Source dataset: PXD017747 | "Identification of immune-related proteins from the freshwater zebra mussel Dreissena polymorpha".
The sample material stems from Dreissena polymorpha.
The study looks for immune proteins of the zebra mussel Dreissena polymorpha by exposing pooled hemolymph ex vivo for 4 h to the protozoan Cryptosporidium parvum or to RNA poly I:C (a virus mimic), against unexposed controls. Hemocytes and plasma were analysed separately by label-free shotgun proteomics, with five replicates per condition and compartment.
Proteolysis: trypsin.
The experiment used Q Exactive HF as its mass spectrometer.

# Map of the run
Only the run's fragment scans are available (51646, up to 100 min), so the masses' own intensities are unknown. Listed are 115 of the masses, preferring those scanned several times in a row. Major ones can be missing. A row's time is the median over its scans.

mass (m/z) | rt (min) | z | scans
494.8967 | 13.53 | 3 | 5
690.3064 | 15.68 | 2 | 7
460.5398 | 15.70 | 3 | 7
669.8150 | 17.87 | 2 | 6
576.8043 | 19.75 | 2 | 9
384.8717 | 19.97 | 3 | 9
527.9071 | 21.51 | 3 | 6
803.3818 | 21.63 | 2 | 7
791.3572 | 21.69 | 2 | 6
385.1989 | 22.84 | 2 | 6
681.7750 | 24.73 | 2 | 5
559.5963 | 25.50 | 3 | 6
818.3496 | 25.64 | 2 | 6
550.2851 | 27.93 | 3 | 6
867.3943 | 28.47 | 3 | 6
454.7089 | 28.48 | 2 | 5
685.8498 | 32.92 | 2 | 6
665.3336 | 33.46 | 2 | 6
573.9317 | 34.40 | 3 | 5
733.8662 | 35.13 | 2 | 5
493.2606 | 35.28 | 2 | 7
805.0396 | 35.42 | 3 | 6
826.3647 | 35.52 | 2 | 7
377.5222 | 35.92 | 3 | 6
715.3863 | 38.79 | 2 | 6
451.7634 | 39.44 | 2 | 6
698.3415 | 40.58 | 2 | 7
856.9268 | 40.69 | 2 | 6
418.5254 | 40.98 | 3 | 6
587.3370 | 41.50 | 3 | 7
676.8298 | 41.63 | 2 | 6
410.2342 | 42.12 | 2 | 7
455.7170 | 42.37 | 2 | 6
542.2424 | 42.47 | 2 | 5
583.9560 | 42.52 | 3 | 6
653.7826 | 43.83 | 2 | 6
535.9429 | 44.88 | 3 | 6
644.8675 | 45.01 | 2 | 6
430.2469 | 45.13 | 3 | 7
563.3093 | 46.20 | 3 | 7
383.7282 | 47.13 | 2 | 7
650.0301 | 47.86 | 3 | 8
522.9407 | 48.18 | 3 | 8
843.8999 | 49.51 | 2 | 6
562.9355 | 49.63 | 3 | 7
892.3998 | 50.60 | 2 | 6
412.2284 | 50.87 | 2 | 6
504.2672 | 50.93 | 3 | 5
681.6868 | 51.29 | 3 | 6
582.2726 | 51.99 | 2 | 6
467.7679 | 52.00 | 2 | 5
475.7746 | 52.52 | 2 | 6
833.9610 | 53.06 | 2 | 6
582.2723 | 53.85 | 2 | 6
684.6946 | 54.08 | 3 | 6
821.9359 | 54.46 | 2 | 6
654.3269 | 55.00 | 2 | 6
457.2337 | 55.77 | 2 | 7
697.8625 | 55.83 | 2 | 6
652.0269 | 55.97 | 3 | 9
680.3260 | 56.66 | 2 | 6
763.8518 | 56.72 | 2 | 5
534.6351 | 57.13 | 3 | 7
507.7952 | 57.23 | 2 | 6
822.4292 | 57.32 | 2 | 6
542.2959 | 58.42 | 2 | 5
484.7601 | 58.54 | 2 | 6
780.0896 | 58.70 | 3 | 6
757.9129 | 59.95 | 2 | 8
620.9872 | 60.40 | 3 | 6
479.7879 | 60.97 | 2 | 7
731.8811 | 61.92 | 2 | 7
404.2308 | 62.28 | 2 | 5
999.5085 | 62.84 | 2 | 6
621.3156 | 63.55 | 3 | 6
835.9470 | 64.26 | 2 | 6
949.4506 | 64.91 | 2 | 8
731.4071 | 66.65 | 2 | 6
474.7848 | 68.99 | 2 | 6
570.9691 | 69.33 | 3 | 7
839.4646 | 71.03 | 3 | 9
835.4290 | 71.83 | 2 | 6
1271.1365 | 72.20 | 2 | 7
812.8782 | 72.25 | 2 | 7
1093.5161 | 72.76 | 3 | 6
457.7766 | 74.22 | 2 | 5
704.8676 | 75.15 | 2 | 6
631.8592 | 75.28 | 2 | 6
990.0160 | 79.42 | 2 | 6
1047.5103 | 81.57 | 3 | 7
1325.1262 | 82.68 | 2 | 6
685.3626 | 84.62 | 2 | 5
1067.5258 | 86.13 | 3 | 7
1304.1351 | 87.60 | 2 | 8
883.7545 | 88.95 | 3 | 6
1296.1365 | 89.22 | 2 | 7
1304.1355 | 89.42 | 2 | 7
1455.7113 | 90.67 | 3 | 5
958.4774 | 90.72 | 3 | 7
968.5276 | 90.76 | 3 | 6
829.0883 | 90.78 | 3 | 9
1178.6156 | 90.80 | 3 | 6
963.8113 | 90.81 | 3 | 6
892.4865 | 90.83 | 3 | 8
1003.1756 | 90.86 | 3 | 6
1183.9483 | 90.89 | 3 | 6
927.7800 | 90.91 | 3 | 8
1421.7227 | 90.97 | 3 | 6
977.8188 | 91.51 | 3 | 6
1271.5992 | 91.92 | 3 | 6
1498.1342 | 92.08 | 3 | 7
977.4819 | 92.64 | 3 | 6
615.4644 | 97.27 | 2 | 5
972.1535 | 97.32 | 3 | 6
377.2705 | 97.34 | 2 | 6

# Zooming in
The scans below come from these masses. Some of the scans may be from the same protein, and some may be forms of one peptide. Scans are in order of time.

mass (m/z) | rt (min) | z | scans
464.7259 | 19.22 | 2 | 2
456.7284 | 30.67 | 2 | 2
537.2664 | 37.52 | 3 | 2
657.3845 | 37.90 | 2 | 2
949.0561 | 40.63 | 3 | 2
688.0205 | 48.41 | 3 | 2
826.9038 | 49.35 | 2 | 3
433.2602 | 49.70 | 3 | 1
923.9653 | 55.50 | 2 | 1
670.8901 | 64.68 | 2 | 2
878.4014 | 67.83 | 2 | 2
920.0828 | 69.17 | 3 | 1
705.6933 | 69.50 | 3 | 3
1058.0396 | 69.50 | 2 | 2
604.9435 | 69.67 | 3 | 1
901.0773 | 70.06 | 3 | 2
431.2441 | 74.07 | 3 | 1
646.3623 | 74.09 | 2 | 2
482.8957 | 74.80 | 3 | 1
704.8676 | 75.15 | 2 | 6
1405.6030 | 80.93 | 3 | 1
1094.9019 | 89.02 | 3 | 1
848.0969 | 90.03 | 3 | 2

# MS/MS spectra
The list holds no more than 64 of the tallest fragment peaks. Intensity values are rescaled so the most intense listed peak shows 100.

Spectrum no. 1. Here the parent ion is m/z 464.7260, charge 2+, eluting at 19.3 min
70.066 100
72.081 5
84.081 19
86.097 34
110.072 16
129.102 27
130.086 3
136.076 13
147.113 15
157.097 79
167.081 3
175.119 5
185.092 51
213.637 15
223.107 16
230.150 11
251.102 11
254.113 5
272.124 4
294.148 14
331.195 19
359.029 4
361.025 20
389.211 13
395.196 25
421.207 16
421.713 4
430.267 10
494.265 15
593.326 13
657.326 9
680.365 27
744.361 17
Peptide: SPSYVTM(ox)K (confidence 0.99)
Assignments:
70.07 → imm(P)
157.10 → a2
185.09 → b2
680.37 → y6-CH4SO
129.10 → y1-H2O
395.20 → y3
84.08 → imm(K-NH3)
331.20 → y3-CH4SO
744.36 → y6
421.21 → y7^2+
223.11 → int. SY-CO
494.27 → y4
147.11 → y1
294.15 → y2
593.33 → y5-CH4SO
389.21 → y7-CH4SO^2+
136.08 → imm(Y)
230.15 → y2-CH4SO
251.10 → int. SY
430.27 → y4-CH4SO
657.33 → y5
254.11 → b3-H2O
72.08 → imm(V)
272.12 → b3
130.09 → y1-NH3
167.08 → b2-H2O

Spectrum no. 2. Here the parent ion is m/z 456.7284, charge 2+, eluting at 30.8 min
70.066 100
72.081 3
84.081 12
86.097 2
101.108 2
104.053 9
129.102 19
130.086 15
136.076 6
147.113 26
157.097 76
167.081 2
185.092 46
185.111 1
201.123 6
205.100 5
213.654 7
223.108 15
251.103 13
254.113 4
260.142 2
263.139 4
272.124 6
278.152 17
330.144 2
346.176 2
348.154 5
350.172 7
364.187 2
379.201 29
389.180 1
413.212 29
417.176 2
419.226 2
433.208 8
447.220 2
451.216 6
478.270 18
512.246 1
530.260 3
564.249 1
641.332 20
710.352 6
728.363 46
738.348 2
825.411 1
Relative to scan 1, this peptide measures about 16.00 Da lighter. Recurring here: scan 1's b2, b3 and y1. Moved by the same mass: that scan's y2 to 278.15, y3 to 379.20, y4 to 478.27, y5 to 641.33, y6 to 728.36.
Peptide: SPSYVTMK (confidence 0.99)
Assignments:
70.07 → imm(P)
157.10 → a2
728.36 → y6
185.09 → b2
379.20 → y3
413.21 → y7^2+
147.11 → y1
641.33 → y5
129.10 → y1-H2O
478.27 → y4
278.15 → y2
223.11 → int. SY-CO
130.09 → y1-NH3
251.10 → int. SY
84.08 → imm(K-NH3)
104.05 → imm(M)
350.17 → int. SYV
710.35 → y6-H2O
272.12 → b3
451.22 → int. SYVT
136.08 → imm(Y)
201.12 → int. VT
348.15 → int. PSY
254.11 → b3-H2O
263.14 → int. YV
72.08 → imm(V)
364.19 → int. YVT
330.14 → int. PSY-H2O
447.22 → int. PSYV
260.14 → y2-H2O
167.08 → b2-H2O
346.18 → int. YVT-H2O
101.11 → imm(K)
417.18 → b4-H2O
825.41 → y7

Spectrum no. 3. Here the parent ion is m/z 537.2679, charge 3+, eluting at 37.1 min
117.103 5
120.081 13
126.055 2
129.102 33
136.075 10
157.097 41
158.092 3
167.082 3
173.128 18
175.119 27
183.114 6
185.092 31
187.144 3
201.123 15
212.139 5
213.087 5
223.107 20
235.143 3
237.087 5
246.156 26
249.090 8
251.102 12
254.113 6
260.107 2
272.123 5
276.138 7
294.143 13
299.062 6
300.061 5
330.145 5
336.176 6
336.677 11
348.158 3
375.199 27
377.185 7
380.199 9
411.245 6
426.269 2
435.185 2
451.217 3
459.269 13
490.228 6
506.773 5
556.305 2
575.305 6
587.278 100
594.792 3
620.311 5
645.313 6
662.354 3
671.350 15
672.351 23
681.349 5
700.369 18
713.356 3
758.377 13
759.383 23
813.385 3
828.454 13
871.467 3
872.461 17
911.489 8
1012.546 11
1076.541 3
Relative to scan 1, the neutral mass is about 681.34 Da heavier. Recurring here: that scan's b2 and b3. Shifted by that mass: scan 1's y1 to 828.45 (y7 here), y3 to 1076.54 (y9 here).
Peptide: SPSYVTM(ox)KLPDEAR (confidence 0.99)
Assignments:
587.28 → y5
157.10 → a2
185.09 → b2
175.12 → y1
375.20 → y3
246.16 → y2
223.11 → int. SY-CO
700.37 → y6
828.45 → y7
294.14 → y5^2+
251.10 → int. SY
1012.55 → y9-CH4SO
136.08 → imm(Y)
249.09 → int. TM(ox)
911.49 → y8-CH4SO
377.19 → int. TM(ox)K
276.14 → int. M(ox)K
254.11 → b3-H2O
490.23 → y4
213.09 → int. PD
330.15 → int. PSY-H2O
272.12 → b3
713.36 → y12^2+
348.16 → int. PSY
167.08 → b2-H2O
451.22 → int. SYVT
1076.54 → y9
158.09 → y1-NH3
435.19 → b4
Another precursor seems to contribute: VTISPDGGVAR [z=2] - b2 201.12, y5 459.27, y7 671.35, y8 758.38, y9 871.47

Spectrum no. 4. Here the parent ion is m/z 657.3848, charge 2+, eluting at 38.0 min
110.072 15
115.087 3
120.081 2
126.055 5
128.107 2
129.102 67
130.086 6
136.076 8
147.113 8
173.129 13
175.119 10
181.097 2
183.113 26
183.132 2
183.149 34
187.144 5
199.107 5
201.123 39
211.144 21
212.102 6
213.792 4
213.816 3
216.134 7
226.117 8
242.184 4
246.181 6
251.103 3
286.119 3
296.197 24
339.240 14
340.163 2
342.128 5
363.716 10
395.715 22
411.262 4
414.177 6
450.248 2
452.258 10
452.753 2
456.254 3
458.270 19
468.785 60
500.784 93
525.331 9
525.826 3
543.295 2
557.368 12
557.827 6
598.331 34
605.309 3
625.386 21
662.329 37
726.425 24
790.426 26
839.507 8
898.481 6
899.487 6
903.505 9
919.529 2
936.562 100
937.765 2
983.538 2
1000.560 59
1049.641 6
Peptide: VTIPLKGM(ox)PVSR (confidence 0.99)
Assignments:
936.56 → y9-CH4SO
500.78 → y9^2+
468.79 → y9-CH4SO^2+
1000.56 → y9
201.12 → b2
662.33 → y6
598.33 → y6-CH4SO
183.15 → int. IP-CO
790.43 → y7
183.11 → b2-H2O
296.20 → b3-H2O
726.43 → y7-CH4SO
395.72 → y7^2+
625.39 → prec-CH4SO^2+
211.14 → int. IP
458.27 → y4
339.24 → int. PLK
173.13 → a2
452.26 → y8^2+
175.12 → y1
363.72 → y7-CH4SO^2+
903.51 → y8
839.51 → y8-CH4SO
1049.64 → y10-CH4SO
242.18 → int. LK
411.26 → b4
605.31 → y5
543.30 → int. PLKGM(ox)
983.54 → y9-NH3

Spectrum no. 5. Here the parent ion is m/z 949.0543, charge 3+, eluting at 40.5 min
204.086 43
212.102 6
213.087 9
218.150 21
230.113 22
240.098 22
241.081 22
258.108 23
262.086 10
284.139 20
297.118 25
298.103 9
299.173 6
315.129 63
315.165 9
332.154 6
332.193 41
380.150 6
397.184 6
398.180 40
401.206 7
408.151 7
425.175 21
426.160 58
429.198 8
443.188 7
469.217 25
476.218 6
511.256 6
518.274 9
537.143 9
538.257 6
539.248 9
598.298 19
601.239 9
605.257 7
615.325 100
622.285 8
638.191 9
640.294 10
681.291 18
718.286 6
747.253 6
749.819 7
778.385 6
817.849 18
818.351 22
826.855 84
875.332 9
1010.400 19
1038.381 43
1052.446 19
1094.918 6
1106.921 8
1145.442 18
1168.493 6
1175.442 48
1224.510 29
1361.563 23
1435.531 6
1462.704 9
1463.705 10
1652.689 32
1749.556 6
Peptide: QEGQLTC(cam)TC(cam)DPGHHGDNC(cam)YPWNAK (confidence 0.99)
Assignments:
615.33 → y5
826.86 → y14^2+
315.13 → b3
426.16 → b4-NH3
1175.44 → b10-H2O
332.19 → y3
398.18 → int. PWN
1652.69 → y14
1224.51 → y10
297.12 → b3-H2O
469.22 → int. PWNA
258.11 → b2
1361.56 → y11
230.11 → a2
241.08 → b2-NH3
818.35 → y14-NH3^2+
240.10 → b2-H2O
425.18 → b4-H2O
218.15 → y2
284.14 → int. PW
598.30 → y5-NH3
681.29 → y11^2+
817.85 → y14-H2O^2+
1145.44 → y19^2+
262.09 → int. TC(cam)
640.29 → b6-NH3
315.17 → y3-NH3
537.14 → int. C(cam)TC(cam)D
518.27 → y4
298.10 → b3-NH3
539.25 → b5-NH3
213.09 → int. DP
429.20 → int. PGHH
1106.92 → b19-H2O^2+
443.19 → b4
749.82 → y12^2+
1094.92 → y18^2+
778.39 → y6
538.26 → b5-H2O
476.22 → int. LTC(cam)T
299.17 → int. GQL

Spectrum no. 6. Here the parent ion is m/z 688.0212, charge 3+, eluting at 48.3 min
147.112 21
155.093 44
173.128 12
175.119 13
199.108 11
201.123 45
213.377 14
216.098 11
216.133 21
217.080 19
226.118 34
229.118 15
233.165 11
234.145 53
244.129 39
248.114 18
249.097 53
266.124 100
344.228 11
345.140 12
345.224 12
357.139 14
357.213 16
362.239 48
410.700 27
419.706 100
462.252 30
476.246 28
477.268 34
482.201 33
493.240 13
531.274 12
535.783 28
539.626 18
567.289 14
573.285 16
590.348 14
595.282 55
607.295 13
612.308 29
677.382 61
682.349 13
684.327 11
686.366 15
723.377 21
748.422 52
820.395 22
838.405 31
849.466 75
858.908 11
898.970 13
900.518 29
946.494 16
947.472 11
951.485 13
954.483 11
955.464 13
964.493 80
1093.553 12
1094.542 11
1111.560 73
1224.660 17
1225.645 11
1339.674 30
Peptide: HQSELKDIFDTASIDKSK (confidence 0.99)
Assignments:
419.71 → b7^2+
266.12 → b2
964.49 → y9
849.47 → y8
1111.56 → y10
677.38 → y6
595.28 → b5
249.10 → b2-NH3
234.15 → y2
748.42 → y7
362.24 → y3
201.12 → int. SI
244.13 → int. KD
477.27 → y4
482.20 → b4
838.41 → b7
1339.67 → y12
476.25 → b8^2+
410.70 → b7-H2O^2+
820.40 → b7-H2O
216.13 → y2-H2O
723.38 → b6
147.11 → y1
217.08 → int. SE
248.11 → b2-H2O
357.21 → int. LKD
229.12 → int. DI
567.29 → a5
590.35 → y5
682.35 → prec-NH3^3+
607.30 → b10^2+
898.97 → y16^2+
951.49 → b8
1093.55 → y10-H2O
173.13 → int. SI-CO
345.14 → int. QSE
947.47 → y9-NH3
344.23 → y3-H2O
216.10 → int. QS
684.33 → b12-H2O^2+
954.48 → y17-NH3^2+
1094.54 → y10-NH3

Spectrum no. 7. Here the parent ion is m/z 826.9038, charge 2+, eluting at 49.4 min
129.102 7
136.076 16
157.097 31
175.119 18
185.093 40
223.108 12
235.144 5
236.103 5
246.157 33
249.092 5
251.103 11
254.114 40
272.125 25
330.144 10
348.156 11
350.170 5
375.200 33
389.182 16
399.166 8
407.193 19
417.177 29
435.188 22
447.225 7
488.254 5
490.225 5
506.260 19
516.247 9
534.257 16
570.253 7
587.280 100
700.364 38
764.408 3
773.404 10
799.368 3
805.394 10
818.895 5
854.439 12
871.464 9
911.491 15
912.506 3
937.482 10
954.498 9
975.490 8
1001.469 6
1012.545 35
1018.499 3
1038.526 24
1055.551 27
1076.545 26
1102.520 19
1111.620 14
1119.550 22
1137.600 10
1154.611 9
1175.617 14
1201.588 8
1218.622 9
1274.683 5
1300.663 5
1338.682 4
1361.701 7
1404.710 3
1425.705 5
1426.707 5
Compared with scan 3, the neutral mass is about 43.01 Da heavier. The peaks in common include that scan's b3, b4, y1, y2, y3, y4, y5 and y6. Moved by the same mass: scan 3's y7 to 871.46, y9 to 1119.55.
Peptide: SPSYVTM(ox)K(carb)LPDEAR (confidence 0.90)
Assignments:
587.28 → y5
185.09 → b2
254.11 → b3-H2O
700.36 → y6
246.16 → y2
375.20 → y3
157.10 → a2
417.18 → b4-H2O
1055.55 → y9-CH4SO
272.13 → b3
435.19 → b4
1119.55 → y9
1102.52 → y9-NH3
407.19 → a4
506.26 → a5
175.12 → y1
136.08 → imm(Y)
534.26 → b5
854.44 → y7-NH3
223.11 → int. SY-CO
251.10 → int. SY
348.16 → int. PSY
330.14 → int. PSY-H2O
871.46 → y7
516.25 → b5-H2O
1218.62 → y10
954.50 → y8-CH4SO
1201.59 → y10-NH3
570.25 → y5-NH3
447.23 → int. PSYV
1001.47 → y8-NH3
350.17 → int. SYV
490.23 → y4
249.09 → int. TM(ox)
1404.71 → y12-CH4SO
1018.50 → y8

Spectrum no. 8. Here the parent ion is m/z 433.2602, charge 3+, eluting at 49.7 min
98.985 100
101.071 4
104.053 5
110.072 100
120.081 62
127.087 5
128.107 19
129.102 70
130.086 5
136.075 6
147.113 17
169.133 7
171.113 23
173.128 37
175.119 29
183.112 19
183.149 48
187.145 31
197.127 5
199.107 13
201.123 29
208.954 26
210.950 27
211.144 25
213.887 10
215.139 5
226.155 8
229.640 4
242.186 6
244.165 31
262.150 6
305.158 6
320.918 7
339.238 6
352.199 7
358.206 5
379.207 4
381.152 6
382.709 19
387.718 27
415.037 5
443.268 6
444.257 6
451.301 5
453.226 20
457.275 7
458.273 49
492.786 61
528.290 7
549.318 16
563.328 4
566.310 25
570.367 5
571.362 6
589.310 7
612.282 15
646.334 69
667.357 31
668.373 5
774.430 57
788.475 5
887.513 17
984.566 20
Compared with scan 4, this peptide measures about 16.00 Da lighter. Shared peaks include that scan's b2, y1 and y4. Moved by the same mass, divided by the ion's charge: scan 4's y5 to 589.31, y6 to 646.33, y7 to 774.43, y7^2+ to 387.72, y8 to 887.51.
Peptide: VTIPLKGMPVSR (confidence 0.99)
Assignments:
646.33 → y6
492.79 → y9^2+
774.43 → y7
458.27 → y4
173.13 → a2
201.12 → b2
175.12 → y1
387.72 → y7^2+
984.57 → y9
183.11 → b2-H2O
887.51 → y8
589.31 → y5
339.24 → int. PLK
262.15 → y2
444.26 → y8^2+
104.05 → imm(M)
379.21 → y7-NH3^2+
229.64 → y4^2+

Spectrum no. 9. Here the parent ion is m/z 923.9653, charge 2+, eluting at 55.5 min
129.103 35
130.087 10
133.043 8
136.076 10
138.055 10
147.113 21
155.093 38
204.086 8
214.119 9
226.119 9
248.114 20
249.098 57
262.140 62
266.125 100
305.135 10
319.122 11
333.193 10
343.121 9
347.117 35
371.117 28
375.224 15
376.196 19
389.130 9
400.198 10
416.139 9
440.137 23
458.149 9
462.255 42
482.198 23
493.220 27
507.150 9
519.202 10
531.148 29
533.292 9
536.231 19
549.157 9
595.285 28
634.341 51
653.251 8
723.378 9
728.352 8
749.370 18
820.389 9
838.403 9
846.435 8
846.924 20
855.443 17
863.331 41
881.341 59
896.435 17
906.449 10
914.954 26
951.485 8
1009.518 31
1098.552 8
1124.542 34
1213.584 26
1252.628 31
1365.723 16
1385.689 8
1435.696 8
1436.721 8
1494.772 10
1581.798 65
Relative to scan 6, this peptide measures about 215.13 Da lighter. The peaks in common include scan 6's b2, b4, b5, b6, b7, b8 and y1. Moved by the same mass: that scan's y4 to 262.14 (y2 here), y5 to 375.22 (y3 here), y6 to 462.26 (y4 here), y7 to 533.29 (y5 here), y8 to 634.34 (y6 here).
Peptide: HQSELKDIFDTASIDK (confidence 0.99)
Assignments:
266.13 → b2
1581.80 → y14
262.14 → y2
249.10 → b2-NH3
634.34 → y6
462.26 → y4
129.10 → y1-H2O
1124.54 → y10
1252.63 → y11
1009.52 → y9
595.29 → b5
1213.58 → b10
914.95 → prec-H2O^2+
482.20 → b4
147.11 → y1
846.92 → y15-NH3^2+
248.11 → b2-H2O
749.37 → y7
896.44 → y8
1365.72 → y12
375.22 → y3
130.09 → y1-NH3
1494.77 → y13
820.39 → b7-H2O
533.29 → y5
838.40 → b7
723.38 → b6
951.49 → b8
1098.55 → b9
846.44 → y15-H2O^2+

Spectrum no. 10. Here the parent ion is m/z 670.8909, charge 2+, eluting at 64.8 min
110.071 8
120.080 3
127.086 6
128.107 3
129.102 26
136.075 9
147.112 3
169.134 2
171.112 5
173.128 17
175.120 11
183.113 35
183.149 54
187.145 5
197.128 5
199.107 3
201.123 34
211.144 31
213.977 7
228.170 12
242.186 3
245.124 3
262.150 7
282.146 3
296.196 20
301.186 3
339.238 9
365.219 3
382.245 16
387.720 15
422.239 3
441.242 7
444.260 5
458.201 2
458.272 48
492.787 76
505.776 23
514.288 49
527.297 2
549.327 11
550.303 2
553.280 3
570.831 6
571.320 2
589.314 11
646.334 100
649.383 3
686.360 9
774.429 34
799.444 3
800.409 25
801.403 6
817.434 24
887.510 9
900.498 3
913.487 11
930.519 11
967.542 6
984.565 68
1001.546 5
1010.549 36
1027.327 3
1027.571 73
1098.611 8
Peptide: unknown

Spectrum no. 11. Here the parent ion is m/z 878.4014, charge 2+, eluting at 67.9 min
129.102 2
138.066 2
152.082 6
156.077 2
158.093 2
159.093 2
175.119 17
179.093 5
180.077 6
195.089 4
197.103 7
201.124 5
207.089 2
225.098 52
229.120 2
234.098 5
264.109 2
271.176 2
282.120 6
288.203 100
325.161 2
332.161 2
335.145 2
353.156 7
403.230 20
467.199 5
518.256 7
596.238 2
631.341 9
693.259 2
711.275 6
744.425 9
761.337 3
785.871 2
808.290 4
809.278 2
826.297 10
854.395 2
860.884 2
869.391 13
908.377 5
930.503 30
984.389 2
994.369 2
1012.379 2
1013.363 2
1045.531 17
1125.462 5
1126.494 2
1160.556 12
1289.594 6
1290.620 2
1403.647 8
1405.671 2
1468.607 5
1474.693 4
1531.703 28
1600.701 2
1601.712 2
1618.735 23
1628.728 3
Peptide: HSGANEDDWLIDDLR (confidence 0.99)
Assignments:
288.20 → y2
225.10 → b2
930.50 → y7
1531.70 → y13
1618.74 → y14
403.23 → y3
1045.53 → y8
175.12 → y1
869.39 → prec-H2O^2+
1160.56 → y9
826.30 → b8
631.34 → y5
744.43 → y6
1403.65 → y11
353.16 → b4
197.10 → a2
518.26 → y4
282.12 → b3
711.28 → b7
1289.59 → y10
1468.61 → b13
1125.46 → b10
201.12 → int. ID-CO
467.20 → b5
808.29 → b8-H2O
1474.69 → y12
1601.71 → y14-NH3
1012.38 → b9
264.11 → b3-H2O
271.18 → y2-NH3
994.37 → b9-H2O
158.09 → y1-NH3
229.12 → int. ID
335.15 → b4-H2O
325.16 → a4
693.26 → b7-H2O
159.09 → imm(W)
207.09 → b2-H2O
596.24 → b6

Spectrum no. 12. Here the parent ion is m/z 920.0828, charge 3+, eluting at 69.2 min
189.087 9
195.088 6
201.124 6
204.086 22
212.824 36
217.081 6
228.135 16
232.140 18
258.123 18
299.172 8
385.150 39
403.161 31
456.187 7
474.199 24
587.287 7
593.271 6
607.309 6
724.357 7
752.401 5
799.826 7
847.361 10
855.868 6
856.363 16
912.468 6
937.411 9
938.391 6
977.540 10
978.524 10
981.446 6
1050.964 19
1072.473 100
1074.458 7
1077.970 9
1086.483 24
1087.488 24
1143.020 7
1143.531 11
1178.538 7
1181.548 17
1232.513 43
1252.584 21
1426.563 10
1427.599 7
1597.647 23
Peptide: DTWALANLYIGNH(cam)C(cam)PQFC(cam)NGHGR (confidence 0.75)
Assignments:
1072.47 → y9
1232.51 → y10
385.15 → b3-H2O
403.16 → b3
474.20 → b4
1086.48 → y18^2+
1597.65 → y13
1050.96 → y17^2+
232.14 → y2
258.12 → int. WA
228.14 → int. NL
1143.53 → y19^2+ 13C
847.36 → y7
1077.97 → y18-NH3^2+
189.09 → a2
299.17 → int. LAN
587.29 → b5
1178.54 → y20^2+
456.19 → b4-H2O
1143.02 → y19^2+
855.87 → y14^2+
217.08 → b2
195.09 → int. GH

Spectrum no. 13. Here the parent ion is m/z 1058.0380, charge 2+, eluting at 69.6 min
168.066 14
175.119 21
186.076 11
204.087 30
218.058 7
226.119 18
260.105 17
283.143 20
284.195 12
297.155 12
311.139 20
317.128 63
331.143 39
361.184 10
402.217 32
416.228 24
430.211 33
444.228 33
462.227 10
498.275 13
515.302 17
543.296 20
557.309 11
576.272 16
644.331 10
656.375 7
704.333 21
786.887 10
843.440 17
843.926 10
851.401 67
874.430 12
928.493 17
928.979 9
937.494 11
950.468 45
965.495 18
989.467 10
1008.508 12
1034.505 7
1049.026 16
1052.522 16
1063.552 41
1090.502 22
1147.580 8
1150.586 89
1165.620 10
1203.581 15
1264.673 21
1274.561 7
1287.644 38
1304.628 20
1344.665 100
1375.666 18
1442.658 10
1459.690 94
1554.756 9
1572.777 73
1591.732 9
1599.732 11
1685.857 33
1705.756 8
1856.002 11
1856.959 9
Peptide: VC(cam)GLLLDGHSLVFQNTGER (confidence 0.99)
Assignments:
1344.67 → y12
1459.69 → y13
1150.59 → y10
1572.78 → y14
851.40 → y7
317.13 → b3
950.47 → y8
1063.55 → y9
331.14 → int. C(cam)GL
1287.64 → y11
430.21 → b4
1685.86 → y15
444.23 → y4-H2O
402.22 → a4
175.12 → y1
704.33 → y6
1264.67 → b12
543.30 → b5
965.50 → b9
515.30 → a5
260.11 → b2
928.49 → y17^2+
843.44 → y15^2+
576.27 → y5
1052.52 → b10
1049.03 → prec-H2O^2+
1008.51 → y18^2+
284.20 → int. GLL
937.49 → a9
786.89 → y14^2+
1165.62 → b11
1442.66 → y13-NH3
644.33 → y11^2+
462.23 → y4
361.18 → y3
1554.76 → y14-H2O
1147.58 → b11-H2O
218.06 → int. C(cam)G
656.38 → b6
1034.51 → b10-H2O
Another precursor seems to contribute: FYVNSEATLTDTELDGSPR [z=2] - b2 311.14, y4 416.23, y8 874.43, y10 1090.50, y11 1203.58, y12 1304.63, y13 1375.67

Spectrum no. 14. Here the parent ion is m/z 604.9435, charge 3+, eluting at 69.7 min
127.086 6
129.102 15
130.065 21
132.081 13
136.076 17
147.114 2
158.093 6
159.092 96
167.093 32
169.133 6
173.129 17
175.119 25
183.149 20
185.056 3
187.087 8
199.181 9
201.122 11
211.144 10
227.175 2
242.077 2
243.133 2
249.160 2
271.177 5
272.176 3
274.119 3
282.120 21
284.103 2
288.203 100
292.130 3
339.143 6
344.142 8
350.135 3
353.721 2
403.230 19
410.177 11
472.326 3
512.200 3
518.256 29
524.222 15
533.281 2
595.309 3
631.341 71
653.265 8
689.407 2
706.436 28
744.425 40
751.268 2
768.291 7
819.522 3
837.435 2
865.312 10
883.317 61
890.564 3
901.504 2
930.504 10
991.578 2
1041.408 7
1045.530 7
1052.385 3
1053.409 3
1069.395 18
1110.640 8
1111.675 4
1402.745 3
Against scan 11, the neutral mass is about 57.02 Da heavier. The peaks in common include scan 11's y1, y2, y3, y4, y5, y6, y7 and y8. Moved by the same mass: scan 11's b2 to 282.12, b3 to 339.14, b4 to 410.18, b5 to 524.22, b6 to 653.27.
Peptide: H(cam)SGANEDDWLIDDLR (confidence 0.70) / (cam)-HSGANEDDWLIDDLR (confidence 0.05)
Localization is not certain.
Assignments (top candidate):
288.20 → y2
159.09 → imm(W)
631.34 → y5
883.32 → b8
744.43 → y6
167.09 → a1
518.26 → y4
175.12 → y1
282.12 → b2
403.23 → y3
1069.40 → b9
524.22 → b5
410.18 → b4
930.50 → y7
865.31 → b8-H2O
199.18 → int. LI-CO
653.27 → b6
344.14 → int. IDD
1041.41 → a9
768.29 → b7
1045.53 → y8
339.14 → b3
158.09 → y1-NH3
271.18 → y2-NH3
751.27 → b7-NH3
227.18 → int. LI

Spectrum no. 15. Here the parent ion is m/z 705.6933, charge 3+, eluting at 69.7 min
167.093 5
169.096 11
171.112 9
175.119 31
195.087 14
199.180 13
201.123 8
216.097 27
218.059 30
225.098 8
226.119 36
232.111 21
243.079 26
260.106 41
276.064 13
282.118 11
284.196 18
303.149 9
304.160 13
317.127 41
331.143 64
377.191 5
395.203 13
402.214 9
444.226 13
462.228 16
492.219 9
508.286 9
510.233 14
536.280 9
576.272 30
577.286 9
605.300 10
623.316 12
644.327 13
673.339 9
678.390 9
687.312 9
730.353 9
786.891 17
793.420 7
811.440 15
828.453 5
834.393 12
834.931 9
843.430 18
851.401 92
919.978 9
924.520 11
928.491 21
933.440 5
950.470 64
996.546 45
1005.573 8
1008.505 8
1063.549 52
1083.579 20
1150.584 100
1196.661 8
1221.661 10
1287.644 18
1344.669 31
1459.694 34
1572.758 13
The same neutral mass as scan 13, at another charge and at about the same time. Shared peaks include that scan's y11^2+, y12, y13, y14, y14^2+, y15^2+, y17^2+ and y18^2+.
Peptide: VC(cam)GLLLDGHSLVFQNTGER (confidence 0.99)
Assignments:
1150.58 → y10
851.40 → y7
331.14 → int. C(cam)GL
950.47 → y8
1063.55 → y9
317.13 → b3
260.11 → b2
1459.69 → y13
175.12 → y1
1344.67 → y12
576.27 → y5
218.06 → int. C(cam)G
216.10 → int. NT
232.11 → a2
928.49 → y17^2+
284.20 → int. GLL
843.43 → y15^2+
1287.64 → y11
786.89 → y14^2+
462.23 → y4
195.09 → int. GH
304.16 → y2
395.20 → int. GHSL
644.33 → y11^2+
1572.76 → y14
444.23 → y4-H2O
282.12 → int. GHS
834.93 → y15-NH3^2+
171.11 → int. GL
919.98 → y17-NH3^2+
687.31 → y6-NH3
730.35 → y13^2+
225.10 → int. HS
201.12 → int. SL
1008.51 → y18^2+
933.44 → y8-NH3
167.09 → int. GH-CO

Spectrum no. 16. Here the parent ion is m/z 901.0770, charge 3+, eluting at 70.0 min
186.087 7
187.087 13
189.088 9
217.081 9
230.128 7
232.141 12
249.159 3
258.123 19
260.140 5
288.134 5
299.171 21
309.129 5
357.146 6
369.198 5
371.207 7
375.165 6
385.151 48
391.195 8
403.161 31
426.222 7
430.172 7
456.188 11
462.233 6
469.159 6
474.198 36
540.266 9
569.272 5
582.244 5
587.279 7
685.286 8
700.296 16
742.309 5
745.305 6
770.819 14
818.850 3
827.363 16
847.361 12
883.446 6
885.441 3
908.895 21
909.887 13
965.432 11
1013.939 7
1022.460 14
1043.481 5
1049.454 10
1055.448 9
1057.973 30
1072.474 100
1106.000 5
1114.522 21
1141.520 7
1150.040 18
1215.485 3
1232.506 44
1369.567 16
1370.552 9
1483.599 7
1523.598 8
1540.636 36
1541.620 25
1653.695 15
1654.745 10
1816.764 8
Peptide: DTWALANLYIGNHC(cam)PQFC(cam)NGHGR (confidence 0.99)
Assignments:
1072.47 → y9
385.15 → b3-H2O
1232.51 → y10
1540.64 → y13
474.20 → b4
403.16 → b3
1057.97 → y18^2+
299.17 → int. LAN
1114.52 → y19^2+
908.90 → y15^2+
258.12 → int. WA
1150.04 → y20^2+
1369.57 → y11
827.36 → y14^2+
700.30 → y6
1653.70 → y14
770.82 → y13^2+
1022.46 → y17^2+
847.36 → y7
232.14 → y2
965.43 → y16^2+
456.19 → b4-H2O
1049.45 → y18-NH3^2+
1055.45 → y9-NH3
189.09 → a2
217.08 → b2
540.27 → y5
1523.60 → y13-NH3
391.20 → int. NLY
685.29 → y11^2+
1816.76 → y15
1141.52 → y20-NH3^2+
230.13 → int. WA-CO
1013.94 → y17-NH3^2+
587.28 → b5
186.09 → int. AN
371.21 → int. WAL
1483.60 → y12
426.22 → y4
462.23 → int. ANLY
469.16 → int. GNHC(cam)
375.17 → a3
742.31 → y12^2+
1106.00 → y19-NH3^2+
309.13 → int. GNH
369.20 → y3
288.13 → int. TW
569.27 → b5-H2O
260.14 → int. TW-CO
818.85 → y14-NH3^2+
1215.49 → y10-NH3
885.44 → b8

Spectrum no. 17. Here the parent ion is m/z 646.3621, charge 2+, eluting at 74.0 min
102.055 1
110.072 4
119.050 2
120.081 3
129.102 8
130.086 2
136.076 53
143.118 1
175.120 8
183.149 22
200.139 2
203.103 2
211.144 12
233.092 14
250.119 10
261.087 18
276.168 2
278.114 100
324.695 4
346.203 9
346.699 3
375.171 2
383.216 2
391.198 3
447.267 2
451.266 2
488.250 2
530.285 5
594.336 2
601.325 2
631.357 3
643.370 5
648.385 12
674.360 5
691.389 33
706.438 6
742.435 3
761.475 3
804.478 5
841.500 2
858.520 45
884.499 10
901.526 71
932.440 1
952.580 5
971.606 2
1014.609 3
Peptide: YNIPLPFK(carb)TR (confidence 0.90)
Assignments:
278.11 → b2
901.53 → y7
136.08 → imm(Y)
691.39 → y5
183.15 → int. IP-CO
261.09 → b2-NH3
211.14 → int. IP
884.50 → y7-NH3
250.12 → a2
346.20 → y5^2+
175.12 → y1
804.48 → y6
674.36 → y5-NH3
391.20 → b3
1014.61 → y8
120.08 → imm(F)
451.27 → y7^2+
276.17 → y2
488.25 → b4
447.27 → y3
594.34 → y4

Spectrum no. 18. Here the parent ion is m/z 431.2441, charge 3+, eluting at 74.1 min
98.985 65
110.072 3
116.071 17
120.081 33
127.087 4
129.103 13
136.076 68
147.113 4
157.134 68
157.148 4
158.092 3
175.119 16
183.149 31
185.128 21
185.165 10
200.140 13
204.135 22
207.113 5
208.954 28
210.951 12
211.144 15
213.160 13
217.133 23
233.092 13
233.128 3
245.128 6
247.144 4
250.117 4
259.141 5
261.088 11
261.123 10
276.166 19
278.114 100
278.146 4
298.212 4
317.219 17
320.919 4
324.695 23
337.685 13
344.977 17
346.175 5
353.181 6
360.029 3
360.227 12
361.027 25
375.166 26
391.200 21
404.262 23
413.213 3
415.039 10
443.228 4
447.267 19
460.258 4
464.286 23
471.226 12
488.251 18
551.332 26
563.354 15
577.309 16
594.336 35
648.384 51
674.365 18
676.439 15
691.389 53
Same neutral mass as scan 17, in a different charge state and at about the same time. Recurring here: that scan's b2, b3, b4, y1, y2, y3, y4 and y5.
Peptide: YNIPLPFK(carb)TR (confidence 0.90)
Assignments:
278.11 → b2
136.08 → imm(Y)
691.39 → y5
594.34 → y4
120.08 → imm(F)
391.20 → b3
276.17 → y2
447.27 → y3
674.37 → y5-NH3
488.25 → b4
175.12 → y1
577.31 → y4-NH3
337.69 → y5-NH3^2+
471.23 → b4-NH3
261.09 → b2-NH3
259.14 → y2-NH3
250.12 → a2
460.26 → a4
158.09 → y1-NH3

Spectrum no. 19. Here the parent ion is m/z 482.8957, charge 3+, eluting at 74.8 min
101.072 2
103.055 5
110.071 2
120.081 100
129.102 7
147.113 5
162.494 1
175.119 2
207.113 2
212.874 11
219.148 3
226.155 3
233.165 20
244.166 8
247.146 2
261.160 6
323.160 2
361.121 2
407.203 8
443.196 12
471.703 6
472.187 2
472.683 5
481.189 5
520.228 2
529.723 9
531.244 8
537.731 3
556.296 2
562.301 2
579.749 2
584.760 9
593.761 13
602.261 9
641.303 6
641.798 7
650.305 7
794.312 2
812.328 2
Peptide: FLFVQPDGFNPK plus a calcium ion in place of two protons (+37.947 Da), site not determined (confidence 0.90)
Assignments:
120.08 → imm(F)
233.17 → a2
593.76 → y10^2+
584.76 → y10-H2O^2+
244.17 → y2
650.31 → y11^2+
641.80 → y11-NH3^2+
129.10 → y1-H2O
261.16 → b2
641.30 → y11-H2O^2+
147.11 → y1
219.15 → int. FV-CO
226.16 → y2-H2O
812.33 → y7
562.30 → y5
247.15 → int. FV
520.23 → y9^2+
101.07 → imm(Q)
794.31 → y7-H2O

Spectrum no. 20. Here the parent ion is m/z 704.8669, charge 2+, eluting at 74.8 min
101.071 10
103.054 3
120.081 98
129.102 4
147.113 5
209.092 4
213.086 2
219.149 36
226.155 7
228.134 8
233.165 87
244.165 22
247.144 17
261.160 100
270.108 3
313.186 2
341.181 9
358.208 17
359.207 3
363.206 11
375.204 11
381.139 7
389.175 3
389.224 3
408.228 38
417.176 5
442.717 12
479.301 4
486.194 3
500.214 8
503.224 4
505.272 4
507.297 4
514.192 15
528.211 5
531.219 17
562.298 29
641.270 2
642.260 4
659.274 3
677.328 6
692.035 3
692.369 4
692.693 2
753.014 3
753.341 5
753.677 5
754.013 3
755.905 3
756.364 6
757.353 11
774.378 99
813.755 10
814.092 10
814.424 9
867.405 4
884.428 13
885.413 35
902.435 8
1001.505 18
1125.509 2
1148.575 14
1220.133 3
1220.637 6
Compared with scan 19, the neutral mass is about 37.95 Da lighter. The peaks in common include that scan's b2, y1, y2 and y5. Shifted by that mass: that scan's y7 to 774.38.
Peptide: FLFVQPDGFNPK (confidence 0.99)
Assignments:
261.16 → b2
774.38 → y7
120.08 → imm(F)
233.17 → a2
408.23 → b3
219.15 → int. FV-CO
885.41 → y8-NH3
562.30 → y5
244.17 → y2
1001.51 → y9
358.21 → y3
531.22 → int. PDGFN
247.14 → int. FV
1148.58 → y10
884.43 → y8-H2O
442.72 → y8-H2O^2+
757.35 → y7-NH3
375.20 → int. FVQ
101.07 → imm(Q)
341.18 → y3-NH3
902.44 → y8
228.13 → int. VQ
226.16 → y2-H2O
677.33 → y6
756.36 → y7-H2O
417.18 → int. PDGF
147.11 → y1
507.30 → b4
479.30 → a4
505.27 → y4
129.10 → y1-H2O
270.11 → int. PDG
213.09 → int. PD

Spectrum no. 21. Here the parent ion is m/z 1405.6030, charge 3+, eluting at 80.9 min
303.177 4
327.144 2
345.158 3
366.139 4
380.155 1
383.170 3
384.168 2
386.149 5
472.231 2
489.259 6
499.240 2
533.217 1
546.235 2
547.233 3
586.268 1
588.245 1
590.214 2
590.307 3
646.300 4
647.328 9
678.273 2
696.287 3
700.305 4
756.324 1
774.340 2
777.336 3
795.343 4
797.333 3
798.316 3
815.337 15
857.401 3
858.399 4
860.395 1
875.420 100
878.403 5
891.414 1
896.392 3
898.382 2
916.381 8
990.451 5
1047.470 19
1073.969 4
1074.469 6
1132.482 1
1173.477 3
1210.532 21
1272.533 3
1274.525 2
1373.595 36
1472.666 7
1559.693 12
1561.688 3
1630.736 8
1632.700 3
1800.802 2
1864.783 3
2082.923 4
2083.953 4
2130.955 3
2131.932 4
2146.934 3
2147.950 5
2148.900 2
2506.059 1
Peptide: GMSWAYVTPQC(cam)LSNDPTC(cam)PGGASM(ox)ASVYYGDPMGTWQR (confidence 0.90)
Assignments:
875.42 → y7
1373.60 → y11
1210.53 → y10
1047.47 → y9
1559.69 → y13
647.33 → y5
1630.74 → y14
1472.67 → y12
1074.47 → y20^2+ 13C
489.26 → y3
990.45 → y8
2147.95 → y20 13C
386.15 → int. PQC(cam)
2082.92 → y20-CH4SO
303.18 → y2
700.31 → int. PQC(cam)LSN
1073.97 → y20^2+
858.40 → y7-NH3
795.34 → b7
590.31 → y4
345.16 → int. SWA
857.40 → y7-H2O
2146.93 → y20
696.29 → b6
1864.78 → y16
896.39 → b8
777.34 → b7-H2O
1800.80 → y16-CH4SO
327.14 → int. SWA-H2O
678.27 → b6-H2O
472.23 → y3-NH3
2148.90 → b19-NH3
533.22 → b5
586.27 → int. PQC(cam)LS

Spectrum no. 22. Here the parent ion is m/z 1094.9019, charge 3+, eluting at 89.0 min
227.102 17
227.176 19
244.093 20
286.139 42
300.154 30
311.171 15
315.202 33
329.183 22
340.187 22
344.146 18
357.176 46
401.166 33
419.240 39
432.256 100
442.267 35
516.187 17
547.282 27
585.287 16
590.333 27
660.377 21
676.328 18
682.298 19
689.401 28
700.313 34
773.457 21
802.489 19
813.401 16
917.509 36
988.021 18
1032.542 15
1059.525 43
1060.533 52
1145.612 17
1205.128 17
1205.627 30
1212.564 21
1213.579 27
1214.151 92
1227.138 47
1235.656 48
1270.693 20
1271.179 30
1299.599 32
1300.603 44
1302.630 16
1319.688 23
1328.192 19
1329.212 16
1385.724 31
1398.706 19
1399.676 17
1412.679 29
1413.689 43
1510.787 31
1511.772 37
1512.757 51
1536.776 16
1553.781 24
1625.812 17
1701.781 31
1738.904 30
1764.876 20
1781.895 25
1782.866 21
Peptide: no confident match

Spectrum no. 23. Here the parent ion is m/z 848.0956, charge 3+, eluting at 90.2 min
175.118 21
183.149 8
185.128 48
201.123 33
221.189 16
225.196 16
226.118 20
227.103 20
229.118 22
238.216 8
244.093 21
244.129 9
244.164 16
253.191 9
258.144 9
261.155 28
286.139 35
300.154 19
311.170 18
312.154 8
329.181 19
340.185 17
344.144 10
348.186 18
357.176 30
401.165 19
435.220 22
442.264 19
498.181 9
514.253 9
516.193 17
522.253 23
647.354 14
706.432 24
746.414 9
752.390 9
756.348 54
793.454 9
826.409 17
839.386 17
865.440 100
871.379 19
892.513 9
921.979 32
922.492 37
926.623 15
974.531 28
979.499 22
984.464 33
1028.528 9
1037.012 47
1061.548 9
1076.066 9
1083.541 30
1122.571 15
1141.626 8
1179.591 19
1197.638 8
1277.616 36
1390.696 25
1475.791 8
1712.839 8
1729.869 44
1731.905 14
Peptide: LADGLDDLPEILH(cam)VLDSFSSSNK (confidence 0.90)
Assignments:
865.44 → y15^2+
756.35 → y7
185.13 → b2
1037.01 → y18^2+
1729.87 → y15
1277.62 → y11
286.14 → int. DGL
201.12 → int. LD-CO
984.46 → y9
921.98 → y16^2+
1083.54 → y10
357.18 → b4
261.16 → y2
1390.70 → y12
522.25 → y5
229.12 → int. LD
435.22 → y4
979.50 → y17^2+
244.09 → int. ADG
227.10 → int. PE
329.18 → a4
300.15 → b3
1179.59 → y21^2+
871.38 → y8
401.17 → int. DGLD
348.19 → y3
340.19 → int. LPE
647.35 → int. PEILH(cam)
344.14 → int. LDD
244.13 → y2-NH3
752.39 → y13^2+
746.41 → int. PEILH(cam)V
1712.84 → y15-NH3

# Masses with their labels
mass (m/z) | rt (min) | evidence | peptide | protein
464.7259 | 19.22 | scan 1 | SPSYVTM(ox)K | Reelin (A0A9D4FR46)
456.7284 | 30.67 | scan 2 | SPSYVTMK | Reelin (A0A9D4FR46)
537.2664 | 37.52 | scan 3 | SPSYVTM(ox)KLPDEAR | Reelin (A0A9D4FR46)
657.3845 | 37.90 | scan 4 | VTIPLKGM(ox)PVSR | Reelin (A0A9D4FR46)
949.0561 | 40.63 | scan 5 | QEGQLTC(cam)TC(cam)DPGHHGDNC(cam)YPWNAK | Reelin (A0A9D4FR46)
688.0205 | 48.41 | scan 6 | HQSELKDIFDTASIDKSK | Reelin (A0A9D4FR46)
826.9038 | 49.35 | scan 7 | SPSYVTM(ox)K(carb)LPDEAR | Reelin (A0A9D4FR46)
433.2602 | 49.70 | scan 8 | VTIPLKGMPVSR | Reelin (A0A9D4FR46)
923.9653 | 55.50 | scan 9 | HQSELKDIFDTASIDK | Reelin (A0A9D4FR46)
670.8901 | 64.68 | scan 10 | no label | -
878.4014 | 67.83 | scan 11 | HSGANEDDWLIDDLR | Reelin (A0A9D4FR46)
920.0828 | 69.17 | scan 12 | DTWALANLYIGNH(cam)C(cam)PQFC(cam)NGHGR (uncertain) | Reelin (A0A9D4FR46), if the peptide is right
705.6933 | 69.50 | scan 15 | VC(cam)GLLLDGHSLVFQNTGER | Reelin (A0A9D4FR46)
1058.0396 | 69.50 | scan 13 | VC(cam)GLLLDGHSLVFQNTGER | Reelin (A0A9D4FR46)
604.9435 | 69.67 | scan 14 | H(cam)SGANEDDWLIDDLR (uncertain) | Reelin (A0A9D4FR46), if the peptide is right
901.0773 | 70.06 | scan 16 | DTWALANLYIGNHC(cam)PQFC(cam)NGHGR | Reelin (A0A9D4FR46)
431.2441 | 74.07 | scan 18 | YNIPLPFK(carb)TR | Reelin (A0A9D4FR46)
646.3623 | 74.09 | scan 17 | YNIPLPFK(carb)TR | Reelin (A0A9D4FR46)
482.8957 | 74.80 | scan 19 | FLFVQPDGFNPK, carrying a calcium ion in place of two protons (+37.947 Da) at an undetermined site | Reelin (A0A9D4FR46)
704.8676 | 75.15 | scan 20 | FLFVQPDGFNPK | Reelin (A0A9D4FR46)
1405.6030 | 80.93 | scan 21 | GMSWAYVTPQC(cam)LSNDPTC(cam)PGGASM(ox)ASVYYGDPMGTWQR | Reelin (A0A9D4FR46)
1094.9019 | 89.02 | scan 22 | no label | -
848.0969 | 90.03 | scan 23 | LADGLDDLPEILH(cam)VLDSFSSSNK | Reelin (A0A9D4FR46)

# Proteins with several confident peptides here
- Scans 1, 2, 3, 4, 5, 6, 7, 8, 9, 11, 13, 15, 16, 17, 18, 19, 20, 21 and 23: 13 peptides of Reelin (DPMN_131701, A0A9D4FR46). These scans cover residues 976-998, 1016-1034, 1266-1275, 1281-1315, 1441-1454, 1467-1481, 1576-1625 and 1701-1742 of its 2271 residues. Scans 12 and 14 may belong here too.